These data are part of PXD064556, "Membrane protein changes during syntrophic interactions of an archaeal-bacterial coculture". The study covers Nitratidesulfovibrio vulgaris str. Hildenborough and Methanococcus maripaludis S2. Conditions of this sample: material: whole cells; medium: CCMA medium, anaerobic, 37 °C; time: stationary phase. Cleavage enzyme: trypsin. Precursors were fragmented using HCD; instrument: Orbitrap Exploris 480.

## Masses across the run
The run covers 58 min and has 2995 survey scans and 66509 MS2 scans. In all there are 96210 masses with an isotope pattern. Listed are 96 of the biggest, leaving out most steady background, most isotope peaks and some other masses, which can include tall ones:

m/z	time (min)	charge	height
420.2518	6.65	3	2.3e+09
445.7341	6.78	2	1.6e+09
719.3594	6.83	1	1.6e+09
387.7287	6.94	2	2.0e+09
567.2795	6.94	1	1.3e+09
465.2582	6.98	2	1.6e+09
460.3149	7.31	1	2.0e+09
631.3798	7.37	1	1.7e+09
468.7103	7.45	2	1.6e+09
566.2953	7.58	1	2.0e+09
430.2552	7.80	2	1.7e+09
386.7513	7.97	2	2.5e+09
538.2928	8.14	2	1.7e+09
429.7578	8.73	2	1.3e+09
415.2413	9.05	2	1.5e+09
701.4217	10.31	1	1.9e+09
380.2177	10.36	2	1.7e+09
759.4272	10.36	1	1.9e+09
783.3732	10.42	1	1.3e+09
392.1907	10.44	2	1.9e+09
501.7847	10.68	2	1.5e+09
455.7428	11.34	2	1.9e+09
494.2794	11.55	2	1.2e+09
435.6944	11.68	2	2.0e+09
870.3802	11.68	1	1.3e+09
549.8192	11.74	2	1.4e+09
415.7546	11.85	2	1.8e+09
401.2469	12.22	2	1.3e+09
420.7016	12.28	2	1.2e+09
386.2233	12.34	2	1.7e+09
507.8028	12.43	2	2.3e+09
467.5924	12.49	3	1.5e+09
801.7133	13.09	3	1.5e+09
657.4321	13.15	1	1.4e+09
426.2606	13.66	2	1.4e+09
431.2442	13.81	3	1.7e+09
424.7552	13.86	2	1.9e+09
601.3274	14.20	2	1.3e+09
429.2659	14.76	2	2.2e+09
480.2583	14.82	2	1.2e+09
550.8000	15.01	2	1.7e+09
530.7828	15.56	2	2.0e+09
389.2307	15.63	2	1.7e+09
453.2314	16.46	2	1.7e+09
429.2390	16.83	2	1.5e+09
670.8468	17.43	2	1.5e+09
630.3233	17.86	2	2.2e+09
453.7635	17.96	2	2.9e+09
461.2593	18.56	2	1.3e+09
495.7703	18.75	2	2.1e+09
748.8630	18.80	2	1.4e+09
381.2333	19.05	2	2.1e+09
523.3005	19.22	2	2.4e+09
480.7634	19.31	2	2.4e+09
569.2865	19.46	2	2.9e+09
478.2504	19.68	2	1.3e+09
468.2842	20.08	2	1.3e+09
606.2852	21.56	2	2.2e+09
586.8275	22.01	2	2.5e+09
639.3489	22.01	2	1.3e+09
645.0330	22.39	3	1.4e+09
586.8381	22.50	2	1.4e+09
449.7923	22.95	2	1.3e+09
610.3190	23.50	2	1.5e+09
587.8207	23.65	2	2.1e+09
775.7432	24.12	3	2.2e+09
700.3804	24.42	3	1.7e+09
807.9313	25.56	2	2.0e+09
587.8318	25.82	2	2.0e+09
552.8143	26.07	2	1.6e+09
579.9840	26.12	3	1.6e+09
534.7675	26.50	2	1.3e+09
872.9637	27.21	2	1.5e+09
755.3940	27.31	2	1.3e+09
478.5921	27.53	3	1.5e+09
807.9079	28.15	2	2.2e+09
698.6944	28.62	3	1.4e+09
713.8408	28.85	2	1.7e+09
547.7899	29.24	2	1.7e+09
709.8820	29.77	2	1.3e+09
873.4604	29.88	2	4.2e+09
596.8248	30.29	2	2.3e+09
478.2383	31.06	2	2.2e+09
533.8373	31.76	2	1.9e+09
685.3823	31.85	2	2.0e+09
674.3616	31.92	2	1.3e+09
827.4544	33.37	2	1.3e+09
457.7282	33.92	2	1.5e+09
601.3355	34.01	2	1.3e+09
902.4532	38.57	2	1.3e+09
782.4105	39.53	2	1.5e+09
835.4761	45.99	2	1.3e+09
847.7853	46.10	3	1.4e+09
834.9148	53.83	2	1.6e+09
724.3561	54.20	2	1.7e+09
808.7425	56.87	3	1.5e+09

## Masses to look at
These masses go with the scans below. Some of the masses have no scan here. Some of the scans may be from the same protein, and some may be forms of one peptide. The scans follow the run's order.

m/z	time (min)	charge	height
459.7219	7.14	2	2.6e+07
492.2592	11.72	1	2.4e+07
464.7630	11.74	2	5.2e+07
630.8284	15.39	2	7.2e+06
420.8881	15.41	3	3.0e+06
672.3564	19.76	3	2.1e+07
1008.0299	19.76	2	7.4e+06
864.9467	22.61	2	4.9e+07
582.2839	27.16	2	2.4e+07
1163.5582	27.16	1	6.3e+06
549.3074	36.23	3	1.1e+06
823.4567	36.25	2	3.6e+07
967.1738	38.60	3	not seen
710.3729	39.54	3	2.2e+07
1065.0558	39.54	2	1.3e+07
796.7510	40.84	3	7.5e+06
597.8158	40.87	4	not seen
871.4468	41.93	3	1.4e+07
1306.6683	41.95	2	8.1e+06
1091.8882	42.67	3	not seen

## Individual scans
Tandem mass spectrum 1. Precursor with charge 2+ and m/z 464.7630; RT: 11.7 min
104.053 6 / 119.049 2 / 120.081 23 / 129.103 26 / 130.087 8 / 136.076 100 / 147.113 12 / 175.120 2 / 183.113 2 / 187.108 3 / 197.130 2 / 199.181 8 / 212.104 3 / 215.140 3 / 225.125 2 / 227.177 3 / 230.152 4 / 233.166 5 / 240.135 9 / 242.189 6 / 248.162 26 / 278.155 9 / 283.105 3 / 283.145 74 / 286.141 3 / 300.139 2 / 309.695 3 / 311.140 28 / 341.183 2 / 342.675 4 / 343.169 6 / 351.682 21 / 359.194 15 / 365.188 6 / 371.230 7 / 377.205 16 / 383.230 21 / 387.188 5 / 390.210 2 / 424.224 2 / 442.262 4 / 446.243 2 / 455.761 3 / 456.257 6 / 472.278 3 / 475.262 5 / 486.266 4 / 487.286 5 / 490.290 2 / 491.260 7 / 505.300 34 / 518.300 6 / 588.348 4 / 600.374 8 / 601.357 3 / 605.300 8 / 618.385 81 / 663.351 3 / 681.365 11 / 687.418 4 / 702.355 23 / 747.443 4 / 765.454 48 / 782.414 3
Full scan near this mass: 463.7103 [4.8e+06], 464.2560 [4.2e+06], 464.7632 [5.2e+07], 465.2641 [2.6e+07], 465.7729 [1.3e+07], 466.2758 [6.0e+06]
Proposed peptides:
- YFIKETK (very high, 99%)
Marked peaks:
104.053 6 [n/a] / 119.049 2 [n/a] / 120.081 23 [Imm-F] / 129.103 26 [y1-H2O] / 130.087 8 [y1-NH3] / 136.076 100 [Imm-Y] / 147.113 12 [y1] / 175.120 2 [n/a] / 183.113 2 [n/a] / 187.108 3 [n/a] / 197.130 2 [n/a] / 199.181 8 [n/a] / 212.104 3 [n/a] / 215.140 3 [n/a] / 225.125 2 [n/a] / 227.177 3 [n/a] / 230.152 4 [y2-H2O] / 233.166 5 [n/a] / 240.135 9 [n/a] / 242.189 6 [int IK] / 248.162 26 [y2] / 278.155 9 [n/a] / 283.105 3 [n/a] / 283.145 74 [a2] / 286.141 3 [n/a] / 300.139 2 [n/a] / 309.695 3 [y5++] / 311.140 28 [b2] / 341.183 2 [b5++] / 342.675 4 [n/a] / 343.169 6 [n/a] / 351.682 21 [n/a] / 359.194 15 [y3-H2O] / 365.188 6 [n/a] / 371.230 7 [int IKE] / 377.205 16 [y3] / 383.230 21 [y6++] / 387.188 5 [n/a] / 390.210 2 [n/a] / 424.224 2 [b3] / 442.262 4 [n/a] / 446.243 2 [n/a] / 455.761 3 [parent-H2O++] / 456.257 6 [n/a] / 472.278 3 [int IKET] / 475.262 5 [n/a] / 486.266 4 [n/a] / 487.286 5 [y4-H2O] / 490.290 2 [n/a] / 491.260 7 [n/a] / 505.300 34 [y4] / 518.300 6 [int FIKE] / 588.348 4 [n/a] / 600.374 8 [y5-H2O] / 601.357 3 [y5-NH3] / 605.300 8 [n/a] / 618.385 81 [y5] / 663.351 3 [b5-H2O] / 681.365 11 [b5] / 687.418 4 [n/a] / 702.355 23 [n/a] / 747.443 4 [y6-H2O] / 765.454 48 [y6] / 782.414 3 [b6]

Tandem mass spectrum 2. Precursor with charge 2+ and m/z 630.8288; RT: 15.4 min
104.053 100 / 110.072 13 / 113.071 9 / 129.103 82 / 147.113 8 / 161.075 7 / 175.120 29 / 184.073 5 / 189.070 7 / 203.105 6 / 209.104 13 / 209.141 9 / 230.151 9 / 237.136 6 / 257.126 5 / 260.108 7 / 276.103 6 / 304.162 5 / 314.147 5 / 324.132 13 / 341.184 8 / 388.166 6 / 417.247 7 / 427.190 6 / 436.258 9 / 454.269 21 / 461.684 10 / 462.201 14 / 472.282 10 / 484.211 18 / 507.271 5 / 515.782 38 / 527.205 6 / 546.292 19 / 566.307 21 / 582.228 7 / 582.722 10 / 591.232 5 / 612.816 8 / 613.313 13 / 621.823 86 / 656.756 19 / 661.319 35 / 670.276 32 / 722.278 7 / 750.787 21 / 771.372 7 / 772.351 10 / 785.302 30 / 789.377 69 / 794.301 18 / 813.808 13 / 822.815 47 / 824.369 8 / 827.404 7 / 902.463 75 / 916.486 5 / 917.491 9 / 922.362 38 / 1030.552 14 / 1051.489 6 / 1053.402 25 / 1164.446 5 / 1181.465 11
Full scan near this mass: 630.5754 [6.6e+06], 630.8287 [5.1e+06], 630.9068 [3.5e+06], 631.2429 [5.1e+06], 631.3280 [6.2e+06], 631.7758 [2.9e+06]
Proposed peptides:
- ETKLQDEIER (very high, 99%)
Marked peaks:
104.053 100 [n/a] / 110.072 13 [n/a] / 113.071 9 [n/a] / 129.103 82 [n/a] / 147.113 8 [n/a] / 161.075 7 [n/a] / 175.120 29 [y1] / 184.073 5 [n/a] / 189.070 7 [n/a] / 203.105 6 [a2] / 209.104 13 [n/a] / 209.141 9 [n/a] / 230.151 9 [n/a] / 237.136 6 [n/a] / 257.126 5 [n/a] / 260.108 7 [n/a] / 276.103 6 [n/a] / 304.162 5 [y2] / 314.147 5 [n/a] / 324.132 13 [n/a] / 341.184 8 [b3-H2O] / 388.166 6 [n/a] / 417.247 7 [y3] / 427.190 6 [n/a] / 436.258 9 [n/a] / 454.269 21 [b4-H2O] / 461.684 10 [n/a] / 462.201 14 [n/a] / 472.282 10 [b4] / 484.211 18 [n/a] / 507.271 5 [y8-NH3++] / 515.782 38 [y8++] / 527.205 6 [n/a] / 546.292 19 [y4] / 566.307 21 [y9++] / 582.228 7 [n/a] / 582.722 10 [n/a] / 591.232 5 [n/a] / 612.816 8 [n/a] / 613.313 13 [n/a] / 621.823 86 [parent-H2O++] / 656.756 19 [n/a] / 661.319 35 [y5] / 670.276 32 [n/a] / 722.278 7 [n/a] / 750.787 21 [n/a] / 771.372 7 [y6-H2O] / 772.351 10 [y6-NH3] / 785.302 30 [n/a] / 789.377 69 [y6] / 794.301 18 [n/a] / 813.808 13 [n/a] / 822.815 47 [n/a] / 824.369 8 [n/a] / 827.404 7 [n/a] / 902.463 75 [y7] / 916.486 5 [n/a] / 917.491 9 [n/a] / 922.362 38 [n/a] / 1030.552 14 [y8] / 1051.489 6 [n/a] / 1053.402 25 [n/a] / 1164.446 5 [n/a] / 1181.465 11 [n/a]

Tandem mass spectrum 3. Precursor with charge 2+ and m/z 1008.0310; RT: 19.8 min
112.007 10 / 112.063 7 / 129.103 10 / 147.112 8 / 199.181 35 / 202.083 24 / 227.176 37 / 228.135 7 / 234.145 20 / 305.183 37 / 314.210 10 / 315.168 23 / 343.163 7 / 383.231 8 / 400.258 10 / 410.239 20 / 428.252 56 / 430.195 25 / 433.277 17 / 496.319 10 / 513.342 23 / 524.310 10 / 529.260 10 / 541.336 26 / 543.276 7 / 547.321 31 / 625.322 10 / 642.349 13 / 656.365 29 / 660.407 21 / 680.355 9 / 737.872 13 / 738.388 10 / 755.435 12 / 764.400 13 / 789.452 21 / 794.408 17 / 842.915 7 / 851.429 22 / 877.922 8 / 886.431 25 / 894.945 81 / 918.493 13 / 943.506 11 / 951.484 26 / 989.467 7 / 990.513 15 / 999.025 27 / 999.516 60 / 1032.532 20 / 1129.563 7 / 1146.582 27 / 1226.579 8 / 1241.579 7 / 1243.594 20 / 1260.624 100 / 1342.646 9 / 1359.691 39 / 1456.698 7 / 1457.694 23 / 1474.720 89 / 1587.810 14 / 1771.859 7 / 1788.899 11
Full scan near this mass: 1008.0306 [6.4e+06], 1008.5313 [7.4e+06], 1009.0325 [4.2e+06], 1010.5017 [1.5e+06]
Proposed peptides:
- ILSNIDVNNNEELNKASK (very high, 99%)
Marked peaks:
112.007 10 [n/a] / 112.063 7 [n/a] / 129.103 10 [y1-H2O] / 147.112 8 [y1] / 199.181 35 [a2] / 202.083 24 [int SN] / 227.176 37 [b2] / 228.135 7 [int NI] / 234.145 20 [y2] / 305.183 37 [y3] / 314.210 10 [b3] / 315.168 23 [int LSN] / 343.163 7 [int NID] / 383.231 8 [n/a] / 400.258 10 [a4] / 410.239 20 [b4-H2O] / 428.252 56 [b4] / 430.195 25 [int SNID] / 433.277 17 [y4] / 496.319 10 [n/a] / 513.342 23 [a5] / 524.310 10 [b5-NH3] / 529.260 10 [n/a] / 541.336 26 [b5] / 543.276 7 [n/a] / 547.321 31 [y5] / 625.322 10 [n/a] / 642.349 13 [n/a] / 656.365 29 [b6] / 660.407 21 [y6] / 680.355 9 [y12++] / 737.872 13 [y13++] / 738.388 10 [n/a] / 755.435 12 [b7] / 764.400 13 [n/a] / 789.452 21 [y7] / 794.408 17 [y14++] / 842.915 7 [y15-NH3++] / 851.429 22 [y15++] / 877.922 8 [n/a] / 886.431 25 [y16-NH3++] / 894.945 81 [y16++] / 918.493 13 [y8] / 943.506 11 [n/a] / 951.484 26 [y17++] / 989.467 7 [n/a] / 990.513 15 [n/a] / 999.025 27 [parent-H2O++] / 999.516 60 [parent-NH3++] / 1032.532 20 [y9] / 1129.563 7 [y10-NH3] / 1146.582 27 [y10] / 1226.579 8 [n/a] / 1241.579 7 [n/a] / 1243.594 20 [y11-NH3] / 1260.624 100 [y11] / 1342.646 9 [n/a] / 1359.691 39 [y12] / 1456.698 7 [y13-H2O] / 1457.694 23 [y13-NH3] / 1474.720 89 [y13] / 1587.810 14 [y14] / 1771.859 7 [y16-NH3] / 1788.899 11 [y16]

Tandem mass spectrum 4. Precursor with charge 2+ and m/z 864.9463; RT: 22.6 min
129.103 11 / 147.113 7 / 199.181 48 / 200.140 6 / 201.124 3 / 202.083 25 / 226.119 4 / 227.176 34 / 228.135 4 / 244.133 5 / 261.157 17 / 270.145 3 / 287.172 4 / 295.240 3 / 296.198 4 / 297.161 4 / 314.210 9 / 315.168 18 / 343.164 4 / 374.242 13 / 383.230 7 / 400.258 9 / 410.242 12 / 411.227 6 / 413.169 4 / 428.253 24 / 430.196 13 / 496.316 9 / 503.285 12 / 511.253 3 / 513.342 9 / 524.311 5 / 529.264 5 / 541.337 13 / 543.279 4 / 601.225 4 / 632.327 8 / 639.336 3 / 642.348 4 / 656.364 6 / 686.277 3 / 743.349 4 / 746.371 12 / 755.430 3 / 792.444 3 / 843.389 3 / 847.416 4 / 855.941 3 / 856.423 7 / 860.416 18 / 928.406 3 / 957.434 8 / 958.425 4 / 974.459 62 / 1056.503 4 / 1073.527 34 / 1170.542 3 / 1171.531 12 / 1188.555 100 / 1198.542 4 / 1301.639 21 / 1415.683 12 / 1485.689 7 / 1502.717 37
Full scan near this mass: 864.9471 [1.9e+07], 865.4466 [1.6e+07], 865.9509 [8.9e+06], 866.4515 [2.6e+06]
Relative to scan 3, the neutral mass is about 286.17 Da lighter. The peaks in common include scan 3's b2, b3, b4, b5, b6, b7 and y1. Moved by the same mass: that scan's y5 to 261.157 (y2 here), y6 to 374.242 (y3 here), y7 to 503.285 (y4 here), y8 to 632.327 (y5 here), y9 to 746.371 (y6 here).
Proposed peptides:
- ILSNIDVNNNEELNK (very high, 99%)
Marked peaks:
129.103 11 [y1-H2O] / 147.113 7 [y1] / 199.181 48 [a2] / 200.140 6 [int NI-CO] / 201.124 3 [int LS] / 202.083 25 [int SN] / 226.119 4 [n/a] / 227.176 34 [b2] / 228.135 4 [int NI] / 244.133 5 [y2-NH3] / 261.157 17 [y2] / 270.145 3 [n/a] / 287.172 4 [n/a] / 295.240 3 [n/a] / 296.198 4 [b3-H2O] / 297.161 4 [n/a] / 314.210 9 [b3] / 315.168 18 [int LSN] / 343.164 4 [int NID] / 374.242 13 [y3] / 383.230 7 [n/a] / 400.258 9 [a4] / 410.242 12 [b4-H2O] / 411.227 6 [b4-NH3] / 413.169 4 [n/a] / 428.253 24 [b4] / 430.196 13 [int SNID] / 496.316 9 [n/a] / 503.285 12 [y4] / 511.253 3 [n/a] / 513.342 9 [a5] / 524.311 5 [b5-NH3] / 529.264 5 [n/a] / 541.337 13 [b5] / 543.279 4 [n/a] / 601.225 4 [n/a] / 632.327 8 [y5] / 639.336 3 [b6-NH3] / 642.348 4 [n/a] / 656.364 6 [b6] / 686.277 3 [n/a] / 743.349 4 [y13-NH3++] / 746.371 12 [y6] / 755.430 3 [b7] / 792.444 3 [n/a] / 843.389 3 [y7-NH3] / 847.416 4 [n/a] / 855.941 3 [parent-H2O++] / 856.423 7 [n/a] / 860.416 18 [y7] / 928.406 3 [n/a] / 957.434 8 [y8-NH3] / 958.425 4 [n/a] / 974.459 62 [y8] / 1056.503 4 [y9-NH3] / 1073.527 34 [y9] / 1170.542 3 [y10-H2O] / 1171.531 12 [y10-NH3] / 1188.555 100 [y10] / 1198.542 4 [n/a] / 1301.639 21 [y11] / 1415.683 12 [y12] / 1485.689 7 [y13-NH3] / 1502.717 37 [y13]

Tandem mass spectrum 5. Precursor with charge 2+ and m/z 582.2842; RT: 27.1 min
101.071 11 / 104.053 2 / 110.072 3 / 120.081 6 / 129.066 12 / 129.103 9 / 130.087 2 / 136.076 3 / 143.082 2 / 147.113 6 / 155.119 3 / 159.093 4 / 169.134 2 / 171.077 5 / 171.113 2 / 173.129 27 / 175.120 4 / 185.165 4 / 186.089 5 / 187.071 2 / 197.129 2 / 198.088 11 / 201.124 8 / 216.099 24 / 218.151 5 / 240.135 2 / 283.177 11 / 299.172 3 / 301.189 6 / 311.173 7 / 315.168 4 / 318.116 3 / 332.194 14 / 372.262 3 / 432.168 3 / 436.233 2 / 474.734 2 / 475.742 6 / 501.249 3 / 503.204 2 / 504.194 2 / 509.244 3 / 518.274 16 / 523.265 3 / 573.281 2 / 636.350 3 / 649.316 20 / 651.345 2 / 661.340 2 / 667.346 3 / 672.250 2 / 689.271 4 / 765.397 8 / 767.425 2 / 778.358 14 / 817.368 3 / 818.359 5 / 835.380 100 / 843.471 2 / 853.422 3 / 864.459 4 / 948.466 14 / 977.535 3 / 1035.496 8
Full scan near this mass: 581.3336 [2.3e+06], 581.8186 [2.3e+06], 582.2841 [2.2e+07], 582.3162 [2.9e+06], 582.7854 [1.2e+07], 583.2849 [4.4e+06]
Proposed peptides:
- GASLGEMWNAK (very high, 99%)
Marked peaks:
101.071 11 [a2] / 104.053 2 [Imm-M] / 110.072 3 [n/a] / 120.081 6 [n/a] / 129.066 12 [b2] / 129.103 9 [y1-H2O] / 130.087 2 [y1-NH3] / 136.076 3 [n/a] / 143.082 2 [n/a] / 147.113 6 [y1] / 155.119 3 [n/a] / 159.093 4 [Imm-W] / 169.134 2 [n/a] / 171.077 5 [n/a] / 171.113 2 [int LG] / 173.129 27 [n/a] / 175.120 4 [n/a] / 185.165 4 [n/a] / 186.089 5 [int NA] / 187.071 2 [int GE] / 197.129 2 [n/a] / 198.088 11 [b3-H2O] / 201.124 8 [y2-NH3] / 216.099 24 [b3] / 218.151 5 [y2] / 240.135 2 [n/a] / 283.177 11 [n/a] / 299.172 3 [n/a] / 301.189 6 [n/a] / 311.173 7 [b4-H2O] / 315.168 4 [y3-NH3] / 318.116 3 [int GEM] / 332.194 14 [y3] / 372.262 3 [n/a] / 432.168 3 [int MWN] / 436.233 2 [n/a] / 474.734 2 [y8++] / 475.742 6 [n/a] / 501.249 3 [y4-NH3] / 503.204 2 [n/a] / 504.194 2 [int GEMW] / 509.244 3 [y9-H2O++] / 518.274 16 [y4] / 523.265 3 [n/a] / 573.281 2 [parent-H2O++] / 636.350 3 [n/a] / 649.316 20 [y5] / 651.345 2 [n/a] / 661.340 2 [n/a] / 667.346 3 [n/a] / 672.250 2 [n/a] / 689.271 4 [n/a] / 765.397 8 [n/a] / 767.425 2 [n/a] / 778.358 14 [y6] / 817.368 3 [y7-H2O] / 818.359 5 [y7-NH3] / 835.380 100 [y7] / 843.471 2 [n/a] / 853.422 3 [n/a] / 864.459 4 [n/a] / 948.466 14 [y8] / 977.535 3 [n/a] / 1035.496 8 [y9]

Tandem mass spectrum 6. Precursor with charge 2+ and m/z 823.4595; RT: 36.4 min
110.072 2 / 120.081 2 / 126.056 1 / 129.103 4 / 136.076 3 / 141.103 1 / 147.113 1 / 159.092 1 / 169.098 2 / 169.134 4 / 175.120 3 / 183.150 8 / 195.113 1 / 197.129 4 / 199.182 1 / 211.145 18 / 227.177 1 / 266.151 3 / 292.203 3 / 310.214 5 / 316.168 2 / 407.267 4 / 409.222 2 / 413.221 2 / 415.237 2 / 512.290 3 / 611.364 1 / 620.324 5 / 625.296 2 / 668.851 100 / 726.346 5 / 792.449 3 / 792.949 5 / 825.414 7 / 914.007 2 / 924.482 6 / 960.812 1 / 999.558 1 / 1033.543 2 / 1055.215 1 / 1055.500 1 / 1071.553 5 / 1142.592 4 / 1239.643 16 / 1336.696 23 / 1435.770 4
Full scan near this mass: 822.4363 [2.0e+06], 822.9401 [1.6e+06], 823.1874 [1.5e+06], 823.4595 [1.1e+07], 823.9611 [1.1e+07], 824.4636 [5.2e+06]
Proposed peptides:
- LPVPPAFVVTSEAYR (very high, 99%)
Marked peaks:
110.072 2 [n/a] / 120.081 2 [Imm-F] / 126.056 1 [n/a] / 129.103 4 [n/a] / 136.076 3 [Imm-Y] / 141.103 1 [int PA-CO] / 147.113 1 [n/a] / 159.092 1 [n/a] / 169.098 2 [int PA] / 169.134 4 [int PV-CO] / 175.120 3 [y1] / 183.150 8 [a2] / 195.113 1 [int PP] / 197.129 4 [int PV] / 199.182 1 [n/a] / 211.145 18 [b2] / 227.177 1 [n/a] / 266.151 3 [int PPA] / 292.203 3 [b3-H2O] / 310.214 5 [b3] / 316.168 2 [int PAF] / 407.267 4 [b4] / 409.222 2 [y3] / 413.221 2 [int PPAF] / 415.237 2 [int PAFV] / 512.290 3 [int PPAFV] / 611.364 1 [n/a] / 620.324 5 [y11++] / 625.296 2 [y5] / 668.851 100 [y12++] / 726.346 5 [y6] / 792.449 3 [n/a] / 792.949 5 [n/a] / 825.414 7 [y7] / 914.007 2 [n/a] / 924.482 6 [y8] / 960.812 1 [n/a] / 999.558 1 [n/a] / 1033.543 2 [n/a] / 1055.215 1 [n/a] / 1055.500 1 [n/a] / 1071.553 5 [y9] / 1142.592 4 [y10] / 1239.643 16 [y11] / 1336.696 23 [y12] / 1435.770 4 [y13]

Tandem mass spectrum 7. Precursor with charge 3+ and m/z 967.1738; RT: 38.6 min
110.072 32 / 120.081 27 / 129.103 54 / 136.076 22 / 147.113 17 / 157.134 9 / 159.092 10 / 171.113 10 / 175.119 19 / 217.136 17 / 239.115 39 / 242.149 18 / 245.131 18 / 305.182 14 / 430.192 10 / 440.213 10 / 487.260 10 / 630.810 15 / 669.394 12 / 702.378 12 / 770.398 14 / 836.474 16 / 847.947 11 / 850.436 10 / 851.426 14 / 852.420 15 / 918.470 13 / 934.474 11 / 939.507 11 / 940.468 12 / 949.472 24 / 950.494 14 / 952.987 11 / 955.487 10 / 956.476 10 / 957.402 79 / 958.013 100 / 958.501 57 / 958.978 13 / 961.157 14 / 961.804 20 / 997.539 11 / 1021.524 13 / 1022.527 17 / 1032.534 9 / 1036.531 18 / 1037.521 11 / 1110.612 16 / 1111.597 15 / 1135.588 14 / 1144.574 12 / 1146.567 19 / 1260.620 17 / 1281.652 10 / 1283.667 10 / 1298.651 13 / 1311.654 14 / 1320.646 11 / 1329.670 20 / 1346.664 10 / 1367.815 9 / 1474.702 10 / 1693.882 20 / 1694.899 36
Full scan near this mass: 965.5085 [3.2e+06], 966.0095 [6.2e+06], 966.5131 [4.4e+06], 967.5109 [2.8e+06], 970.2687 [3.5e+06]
Proposed peptides:
- LQDEIERILSNIDVNNNEELNKASK at M+1 (high, 85%)
- something else (very low, 15%)
Marked peaks:
110.072 32 [n/a] / 120.081 27 [n/a] / 129.103 54 [y1-H2O] / 136.076 22 [n/a] / 147.113 17 [y1] / 157.134 9 [n/a] / 159.092 10 [n/a] / 171.113 10 [n/a] / 175.119 19 [n/a] / 217.136 17 [n/a] / 239.115 39 [n/a] / 242.149 18 [b2] / 245.131 18 [n/a] / 305.182 14 [y3] / 430.192 10 [n/a] / 440.213 10 [n/a] / 487.260 10 [n/a] / 630.810 15 [y11++] / 669.394 12 [n/a] / 702.378 12 [n/a] / 770.398 14 [b13++] / 836.474 16 [n/a] / 847.947 11 [n/a] / 850.436 10 [n/a] / 851.426 14 [y15++] / 852.420 15 [n/a] / 918.470 13 [n/a] / 934.474 11 [n/a] / 939.507 11 [n/a] / 940.468 12 [n/a] / 949.472 24 [n/a] / 950.494 14 [n/a] / 952.987 11 [n/a] / 955.487 10 [n/a] / 956.476 10 [n/a] / 957.402 79 [n/a] / 958.013 100 [n/a] / 958.501 57 [n/a] / 958.978 13 [n/a] / 961.157 14 [parent-NH3+++] / 961.804 20 [n/a] / 997.539 11 [b8] / 1021.524 13 [n/a] / 1022.527 17 [n/a] / 1032.534 9 [y9] / 1036.531 18 [n/a] / 1037.521 11 [n/a] / 1110.612 16 [b9] / 1111.597 15 [n/a] / 1135.588 14 [n/a] / 1144.574 12 [n/a] / 1146.567 19 [y10] / 1260.620 17 [y11] / 1281.652 10 [n/a] / 1283.667 10 [n/a] / 1298.651 13 [n/a] / 1311.654 14 [n/a] / 1320.646 11 [y23-NH3++] / 1329.670 20 [n/a] / 1346.664 10 [n/a] / 1367.815 9 [n/a] / 1474.702 10 [y13] / 1693.882 20 [n/a] / 1694.899 36 [n/a]

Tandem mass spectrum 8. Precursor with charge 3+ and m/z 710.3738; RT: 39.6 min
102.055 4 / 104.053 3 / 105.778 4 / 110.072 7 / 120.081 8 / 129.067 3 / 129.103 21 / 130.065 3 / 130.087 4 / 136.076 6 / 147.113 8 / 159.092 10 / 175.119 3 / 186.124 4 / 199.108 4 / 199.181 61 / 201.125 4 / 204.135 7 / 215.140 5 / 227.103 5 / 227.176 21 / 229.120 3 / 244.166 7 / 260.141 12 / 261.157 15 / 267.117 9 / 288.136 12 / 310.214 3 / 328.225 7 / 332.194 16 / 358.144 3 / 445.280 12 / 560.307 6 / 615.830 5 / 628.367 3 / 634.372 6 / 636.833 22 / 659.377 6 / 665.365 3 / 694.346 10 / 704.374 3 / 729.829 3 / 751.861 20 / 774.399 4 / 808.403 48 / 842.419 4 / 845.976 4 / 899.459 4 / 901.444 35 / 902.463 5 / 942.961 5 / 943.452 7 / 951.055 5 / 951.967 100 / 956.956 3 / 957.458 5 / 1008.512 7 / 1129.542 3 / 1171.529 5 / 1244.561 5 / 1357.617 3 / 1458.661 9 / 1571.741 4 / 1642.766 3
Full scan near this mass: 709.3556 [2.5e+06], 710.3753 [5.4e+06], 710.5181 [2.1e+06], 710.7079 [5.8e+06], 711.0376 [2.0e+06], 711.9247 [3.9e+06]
Proposed peptides:
- LITWLDDLRNDDVDIAGGK (very high, 99%)
Marked peaks:
102.055 4 [n/a] / 104.053 3 [n/a] / 105.778 4 [n/a] / 110.072 7 [n/a] / 120.081 8 [n/a] / 129.067 3 [int AG] / 129.103 21 [y1-H2O] / 130.065 3 [n/a] / 130.087 4 [y1-NH3] / 136.076 6 [n/a] / 147.113 8 [y1] / 159.092 10 [Imm-W] / 175.119 3 [n/a] / 186.124 4 [y2-H2O] / 199.108 4 [n/a] / 199.181 61 [a2] / 201.125 4 [int LD-CO] / 204.135 7 [y2] / 215.140 5 [int IT] / 227.103 5 [n/a] / 227.176 21 [b2] / 229.120 3 [int LD] / 244.166 7 [n/a] / 260.141 12 [int TW-CO] / 261.157 15 [y3] / 267.117 9 [n/a] / 288.136 12 [int TW] / 310.214 3 [b3-H2O] / 328.225 7 [b3] / 332.194 16 [y4] / 358.144 3 [n/a] / 445.280 12 [y5] / 560.307 6 [y6] / 615.830 5 [n/a] / 628.367 3 [n/a] / 634.372 6 [n/a] / 636.833 22 [y12++] / 659.377 6 [y7] / 665.365 3 [n/a] / 694.346 10 [y13++] / 704.374 3 [parent-H2O+++] / 729.829 3 [n/a] / 751.861 20 [y14++] / 774.399 4 [y8] / 808.403 48 [y15++] / 842.419 4 [n/a] / 845.976 4 [n/a] / 899.459 4 [b15++] / 901.444 35 [y16++] / 902.463 5 [n/a] / 942.961 5 [y17-H2O++] / 943.452 7 [y17-NH3++] / 951.055 5 [n/a] / 951.967 100 [y17++] / 956.956 3 [n/a] / 957.458 5 [n/a] / 1008.512 7 [y18++] / 1129.542 3 [n/a] / 1171.529 5 [n/a] / 1244.561 5 [n/a] / 1357.617 3 [n/a] / 1458.661 9 [n/a] / 1571.741 4 [n/a] / 1642.766 3 [n/a]

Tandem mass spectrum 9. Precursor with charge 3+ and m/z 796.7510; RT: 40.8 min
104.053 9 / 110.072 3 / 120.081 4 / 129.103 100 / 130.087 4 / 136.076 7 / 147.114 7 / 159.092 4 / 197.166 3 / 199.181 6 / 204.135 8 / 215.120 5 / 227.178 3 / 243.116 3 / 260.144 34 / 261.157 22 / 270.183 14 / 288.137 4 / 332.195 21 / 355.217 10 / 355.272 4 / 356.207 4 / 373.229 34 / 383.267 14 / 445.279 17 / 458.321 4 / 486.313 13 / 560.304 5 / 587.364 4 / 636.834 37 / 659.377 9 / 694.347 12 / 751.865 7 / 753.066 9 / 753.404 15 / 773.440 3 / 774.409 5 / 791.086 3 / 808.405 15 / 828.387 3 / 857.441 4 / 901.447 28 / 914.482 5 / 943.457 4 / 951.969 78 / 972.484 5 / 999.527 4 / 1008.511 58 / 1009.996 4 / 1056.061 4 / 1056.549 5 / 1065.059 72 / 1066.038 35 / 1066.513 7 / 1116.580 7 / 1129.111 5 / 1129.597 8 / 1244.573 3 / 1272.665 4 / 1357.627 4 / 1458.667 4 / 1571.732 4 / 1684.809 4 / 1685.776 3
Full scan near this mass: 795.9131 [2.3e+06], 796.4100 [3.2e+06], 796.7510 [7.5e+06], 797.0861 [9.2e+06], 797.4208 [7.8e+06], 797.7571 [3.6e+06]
Against scan 8, the neutral mass is about 259.13 Da heavier. Recurring here: scan 8's y8, y12++, y13++, y14++, y15++, y16++, y17++ and y18++. Shifted by that mass: that scan's b2 to 486.313 (b4 here), b3 to 587.364 (b5 here).
Proposed peptides:
- MKLITWLDDLRNDDVDIAGGK (very high, 99%)
Marked peaks:
104.053 9 [Imm-M] / 110.072 3 [n/a] / 120.081 4 [n/a] / 129.103 100 [y1-H2O] / 130.087 4 [y1-NH3] / 136.076 7 [n/a] / 147.114 7 [y1] / 159.092 4 [Imm-W] / 197.166 3 [n/a] / 199.181 6 [int LI-CO] / 204.135 8 [y2] / 215.120 5 [n/a] / 227.178 3 [int LI] / 243.116 3 [b2-NH3] / 260.144 34 [b2] / 261.157 22 [y3] / 270.183 14 [n/a] / 288.137 4 [int TW] / 332.195 21 [y4] / 355.217 10 [b3-H2O] / 355.272 4 [int KLI] / 356.207 4 [b3-NH3] / 373.229 34 [b3] / 383.267 14 [n/a] / 445.279 17 [y5] / 458.321 4 [a4] / 486.313 13 [b4] / 560.304 5 [y6] / 587.364 4 [b5] / 636.834 37 [y12++] / 659.377 9 [y7] / 694.347 12 [y13++] / 751.865 7 [y14++] / 753.066 9 [y20+++] / 753.404 15 [y20+++ M+1] / 773.440 3 [b6] / 774.409 5 [y8] / 791.086 3 [n/a] / 808.405 15 [y15++] / 828.387 3 [n/a] / 857.441 4 [n/a] / 901.447 28 [y16++] / 914.482 5 [n/a] / 943.457 4 [y17-NH3++] / 951.969 78 [y17++] / 972.484 5 [b16++] / 999.527 4 [n/a] / 1008.511 58 [y18++] / 1009.996 4 [n/a] / 1056.061 4 [y19-H2O++] / 1056.549 5 [y19-NH3++] / 1065.059 72 [y19++] / 1066.038 35 [n/a] / 1066.513 7 [n/a] / 1116.580 7 [b9] / 1129.111 5 [y20++] / 1129.597 8 [n/a] / 1244.573 3 [n/a] / 1272.665 4 [y12] / 1357.627 4 [n/a] / 1458.667 4 [n/a] / 1571.732 4 [n/a] / 1684.809 4 [n/a] / 1685.776 3 [n/a]

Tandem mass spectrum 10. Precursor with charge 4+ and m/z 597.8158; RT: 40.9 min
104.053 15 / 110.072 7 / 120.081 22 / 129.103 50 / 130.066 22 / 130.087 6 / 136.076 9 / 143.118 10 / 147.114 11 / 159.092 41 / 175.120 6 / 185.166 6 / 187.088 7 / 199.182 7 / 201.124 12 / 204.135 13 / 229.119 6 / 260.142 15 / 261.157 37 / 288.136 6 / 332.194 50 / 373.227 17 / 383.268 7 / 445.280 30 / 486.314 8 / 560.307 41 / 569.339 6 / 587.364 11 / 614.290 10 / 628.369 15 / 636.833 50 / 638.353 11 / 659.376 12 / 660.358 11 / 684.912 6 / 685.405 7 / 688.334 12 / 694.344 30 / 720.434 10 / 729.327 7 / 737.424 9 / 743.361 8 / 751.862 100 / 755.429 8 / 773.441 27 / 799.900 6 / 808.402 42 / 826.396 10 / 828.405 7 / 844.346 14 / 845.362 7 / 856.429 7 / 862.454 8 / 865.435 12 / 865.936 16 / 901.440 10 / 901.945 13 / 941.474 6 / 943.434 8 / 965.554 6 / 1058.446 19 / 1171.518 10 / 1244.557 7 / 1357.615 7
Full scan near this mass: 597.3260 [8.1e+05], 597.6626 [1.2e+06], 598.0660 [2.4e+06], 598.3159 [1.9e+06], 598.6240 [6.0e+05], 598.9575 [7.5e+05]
Same neutral mass as scan 9, at another charge and at about the same time. Shared peaks include scan 9's y5, y6, y7, y12++, y13++, y14++, y15++ and y16++.
Proposed peptides:
- MKLITWLDDLRNDDVDIAGGK (very high, 99%)
Marked peaks:
104.053 15 [Imm-M] / 110.072 7 [n/a] / 120.081 22 [n/a] / 129.103 50 [y1-H2O] / 130.066 22 [n/a] / 130.087 6 [y1-NH3] / 136.076 9 [n/a] / 143.118 10 [n/a] / 147.114 11 [y1] / 159.092 41 [Imm-W] / 175.120 6 [n/a] / 185.166 6 [n/a] / 187.088 7 [n/a] / 199.182 7 [n/a] / 201.124 12 [int LD-CO] / 204.135 13 [y2] / 229.119 6 [int LD] / 260.142 15 [b2] / 261.157 37 [y3] / 288.136 6 [int TW] / 332.194 50 [y4] / 373.227 17 [b3] / 383.268 7 [n/a] / 445.280 30 [y5] / 486.314 8 [b4] / 560.307 41 [y6] / 569.339 6 [n/a] / 587.364 11 [b5] / 614.290 10 [n/a] / 628.369 15 [n/a] / 636.833 50 [y12++] / 638.353 11 [n/a] / 659.376 12 [y7] / 660.358 11 [n/a] / 684.912 6 [n/a] / 685.405 7 [n/a] / 688.334 12 [n/a] / 694.344 30 [y13++] / 720.434 10 [n/a] / 729.327 7 [n/a] / 737.424 9 [n/a] / 743.361 8 [n/a] / 751.862 100 [y14++] / 755.429 8 [b6-H2O] / 773.441 27 [b6] / 799.900 6 [n/a] / 808.402 42 [y15++] / 826.396 10 [n/a] / 828.405 7 [n/a] / 844.346 14 [n/a] / 845.362 7 [n/a] / 856.429 7 [b14-H2O++] / 862.454 8 [n/a] / 865.435 12 [b14++] / 865.936 16 [b14++ M+1] / 901.440 10 [y16++] / 901.945 13 [y16++ M+1] / 941.474 6 [n/a] / 943.434 8 [n/a] / 965.554 6 [n/a] / 1058.446 19 [n/a] / 1171.518 10 [n/a] / 1244.557 7 [n/a] / 1357.615 7 [n/a]

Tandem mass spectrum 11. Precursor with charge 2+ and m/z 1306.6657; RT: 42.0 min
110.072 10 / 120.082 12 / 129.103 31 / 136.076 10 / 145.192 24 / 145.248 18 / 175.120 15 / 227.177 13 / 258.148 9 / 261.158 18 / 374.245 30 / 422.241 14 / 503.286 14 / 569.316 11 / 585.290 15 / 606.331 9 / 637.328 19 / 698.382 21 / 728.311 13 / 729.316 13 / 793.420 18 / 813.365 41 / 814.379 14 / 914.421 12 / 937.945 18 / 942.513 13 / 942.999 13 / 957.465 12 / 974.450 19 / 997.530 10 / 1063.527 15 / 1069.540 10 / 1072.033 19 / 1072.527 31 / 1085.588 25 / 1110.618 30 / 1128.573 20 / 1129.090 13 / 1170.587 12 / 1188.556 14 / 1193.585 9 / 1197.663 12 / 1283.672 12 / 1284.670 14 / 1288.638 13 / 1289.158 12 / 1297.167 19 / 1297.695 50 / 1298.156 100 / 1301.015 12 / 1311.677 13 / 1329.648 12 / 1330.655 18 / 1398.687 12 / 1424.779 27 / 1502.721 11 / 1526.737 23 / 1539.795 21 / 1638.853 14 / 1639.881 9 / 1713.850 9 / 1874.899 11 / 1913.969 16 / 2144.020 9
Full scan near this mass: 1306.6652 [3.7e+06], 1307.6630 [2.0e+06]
Against scan 4, the neutral mass is about 883.44 Da heavier. The peaks in common include that scan's y2, y3, y4, y8, y10 and y13. Moved by the same mass: scan 4's b2 to 1110.618 (b9 here), b3 to 1197.663 (b10 here), b4 to 1311.677 (b11 here), b5 to 1424.779 (b12 here), b6 to 1539.795 (b13 here).
Proposed peptides:
- LQDEIERILSNIDVNNNEELNK (very high, 99%)
Marked peaks:
110.072 10 [n/a] / 120.082 12 [n/a] / 129.103 31 [y1-H2O] / 136.076 10 [n/a] / 145.192 24 [n/a] / 145.248 18 [n/a] / 175.120 15 [n/a] / 227.177 13 [n/a] / 258.148 9 [n/a] / 261.158 18 [y2] / 374.245 30 [y3] / 422.241 14 [n/a] / 503.286 14 [y4] / 569.316 11 [n/a] / 585.290 15 [n/a] / 606.331 9 [n/a] / 637.328 19 [n/a] / 698.382 21 [n/a] / 728.311 13 [n/a] / 729.316 13 [n/a] / 793.420 18 [n/a] / 813.365 41 [n/a] / 814.379 14 [n/a] / 914.421 12 [n/a] / 937.945 18 [n/a] / 942.513 13 [n/a] / 942.999 13 [y16++] / 957.465 12 [n/a] / 974.450 19 [y8] / 997.530 10 [b8] / 1063.527 15 [n/a] / 1069.540 10 [n/a] / 1072.033 19 [n/a] / 1072.527 31 [n/a] / 1085.588 25 [n/a] / 1110.618 30 [b9] / 1128.573 20 [y19++] / 1129.090 13 [n/a] / 1170.587 12 [n/a] / 1188.556 14 [y10] / 1193.585 9 [n/a] / 1197.663 12 [b10] / 1283.672 12 [n/a] / 1284.670 14 [n/a] / 1288.638 13 [n/a] / 1289.158 12 [n/a] / 1297.167 19 [n/a] / 1297.695 50 [n/a] / 1298.156 100 [parent-NH3++] / 1301.015 12 [n/a] / 1311.677 13 [b11] / 1329.648 12 [n/a] / 1330.655 18 [n/a] / 1398.687 12 [n/a] / 1424.779 27 [b12] / 1502.721 11 [y13] / 1526.737 23 [n/a] / 1539.795 21 [b13] / 1638.853 14 [b14] / 1639.881 9 [n/a] / 1713.850 9 [n/a] / 1874.899 11 [n/a] / 1913.969 16 [n/a] / 2144.020 9 [n/a]
Probably mixed in: IGLGQPLGYGQEDITFEGVGIEYR/2 at m/z 1306.17, with y1 (175.120) | y5 (637.328) | y7 (793.420) | y9 (1069.540) | y10 (1170.587) | y11 (1283.672) | y12 (1398.687)

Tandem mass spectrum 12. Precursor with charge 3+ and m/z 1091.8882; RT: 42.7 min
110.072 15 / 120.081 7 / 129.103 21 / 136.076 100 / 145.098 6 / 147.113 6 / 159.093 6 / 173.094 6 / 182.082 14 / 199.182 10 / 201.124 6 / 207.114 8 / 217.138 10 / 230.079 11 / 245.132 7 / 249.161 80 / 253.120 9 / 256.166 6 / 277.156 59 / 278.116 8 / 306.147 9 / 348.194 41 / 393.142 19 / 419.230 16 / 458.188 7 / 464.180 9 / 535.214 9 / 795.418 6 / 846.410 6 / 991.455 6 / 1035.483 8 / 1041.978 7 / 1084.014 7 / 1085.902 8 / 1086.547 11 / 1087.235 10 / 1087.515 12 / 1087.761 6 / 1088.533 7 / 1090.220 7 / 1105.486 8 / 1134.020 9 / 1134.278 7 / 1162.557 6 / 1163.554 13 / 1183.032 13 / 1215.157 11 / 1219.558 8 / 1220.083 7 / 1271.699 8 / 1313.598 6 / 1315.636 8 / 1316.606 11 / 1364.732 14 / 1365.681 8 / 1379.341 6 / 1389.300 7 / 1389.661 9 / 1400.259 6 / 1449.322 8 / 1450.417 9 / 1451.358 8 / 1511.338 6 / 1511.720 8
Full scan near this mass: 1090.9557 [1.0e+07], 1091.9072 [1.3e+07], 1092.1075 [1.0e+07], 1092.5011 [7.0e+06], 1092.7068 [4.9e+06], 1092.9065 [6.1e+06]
Proposed peptides:
- LITWLDDLRNDDVDIAGGKGASLGEMWNAK (low, 60%)
- something else (low, 40%)
Marked peaks:
110.072 15 [n/a] / 120.081 7 [n/a] / 129.103 21 [y1-H2O] / 136.076 100 [n/a] / 145.098 6 [n/a] / 147.113 6 [y1] / 159.093 6 [Imm-W] / 173.094 6 [n/a] / 182.082 14 [n/a] / 199.182 10 [a2] / 201.124 6 [y2-NH3] / 207.114 8 [n/a] / 217.138 10 [n/a] / 230.079 11 [n/a] / 245.132 7 [n/a] / 249.161 80 [n/a] / 253.120 9 [n/a] / 256.166 6 [n/a] / 277.156 59 [n/a] / 278.116 8 [n/a] / 306.147 9 [n/a] / 348.194 41 [n/a] / 393.142 19 [n/a] / 419.230 16 [n/a] / 458.188 7 [n/a] / 464.180 9 [n/a] / 535.214 9 [n/a] / 795.418 6 [y16++] / 846.410 6 [n/a] / 991.455 6 [n/a] / 1035.483 8 [y9] / 1041.978 7 [n/a] / 1084.014 7 [n/a] / 1085.902 8 [n/a] / 1086.547 11 [n/a] / 1087.235 10 [n/a] / 1087.515 12 [n/a] / 1087.761 6 [n/a] / 1088.533 7 [y10-H2O] / 1090.220 7 [n/a] / 1105.486 8 [n/a] / 1134.020 9 [n/a] / 1134.278 7 [n/a] / 1162.557 6 [n/a] / 1163.554 13 [y11] / 1183.032 13 [n/a] / 1215.157 11 [n/a] / 1219.558 8 [n/a] / 1220.083 7 [n/a] / 1271.699 8 [n/a] / 1313.598 6 [n/a] / 1315.636 8 [y25-NH3++] / 1316.606 11 [n/a] / 1364.732 14 [n/a] / 1365.681 8 [n/a] / 1379.341 6 [n/a] / 1389.300 7 [n/a] / 1389.661 9 [n/a] / 1400.259 6 [n/a] / 1449.322 8 [n/a] / 1450.417 9 [n/a] / 1451.358 8 [n/a] / 1511.338 6 [n/a] / 1511.720 8 [n/a]

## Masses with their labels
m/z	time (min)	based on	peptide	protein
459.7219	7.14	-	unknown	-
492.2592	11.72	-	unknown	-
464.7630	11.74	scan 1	YFIKETK	ppsA
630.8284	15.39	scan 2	ETKLQDEIER	ppsA
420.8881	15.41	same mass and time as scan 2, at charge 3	ETKLQDEIER	ppsA
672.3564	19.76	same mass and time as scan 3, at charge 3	ILSNIDVNNNEELNKASK	ppsA
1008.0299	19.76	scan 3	ILSNIDVNNNEELNKASK	ppsA
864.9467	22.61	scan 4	ILSNIDVNNNEELNK	ppsA
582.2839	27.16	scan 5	GASLGEMWNAK	ppsA
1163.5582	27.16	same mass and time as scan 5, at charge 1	GASLGEMWNAK	ppsA
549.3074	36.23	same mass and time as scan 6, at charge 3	LPVPPAFVVTSEAYR	ppsA
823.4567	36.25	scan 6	LPVPPAFVVTSEAYR	ppsA
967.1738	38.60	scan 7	LQDEIERILSNIDVNNNEELNKASK at M+1	ppsA
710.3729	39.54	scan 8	LITWLDDLRNDDVDIAGGK	ppsA
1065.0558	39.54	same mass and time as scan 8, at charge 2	LITWLDDLRNDDVDIAGGK	ppsA
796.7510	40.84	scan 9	MKLITWLDDLRNDDVDIAGGK	ppsA
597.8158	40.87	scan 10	MKLITWLDDLRNDDVDIAGGK	ppsA
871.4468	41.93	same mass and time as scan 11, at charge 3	LQDEIERILSNIDVNNNEELNK	ppsA
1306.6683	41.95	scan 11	LQDEIERILSNIDVNNNEELNK	ppsA
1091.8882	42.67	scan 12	LITWLDDLRNDDVDIAGGKGASLGEMWNAK (uncertain)	ppsA, if the peptide is right

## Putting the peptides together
- Scans 1, 2, 3, 4, 5, 6, 7, 8, 9, 10 and 11: 10 peptides of Phosphoenolpyruvate synthase (ppsA, Q6LY97, Methanococcus maripaludis). These scans cover residues 1-79 of its 758 residues. Scan 12 may belong here too.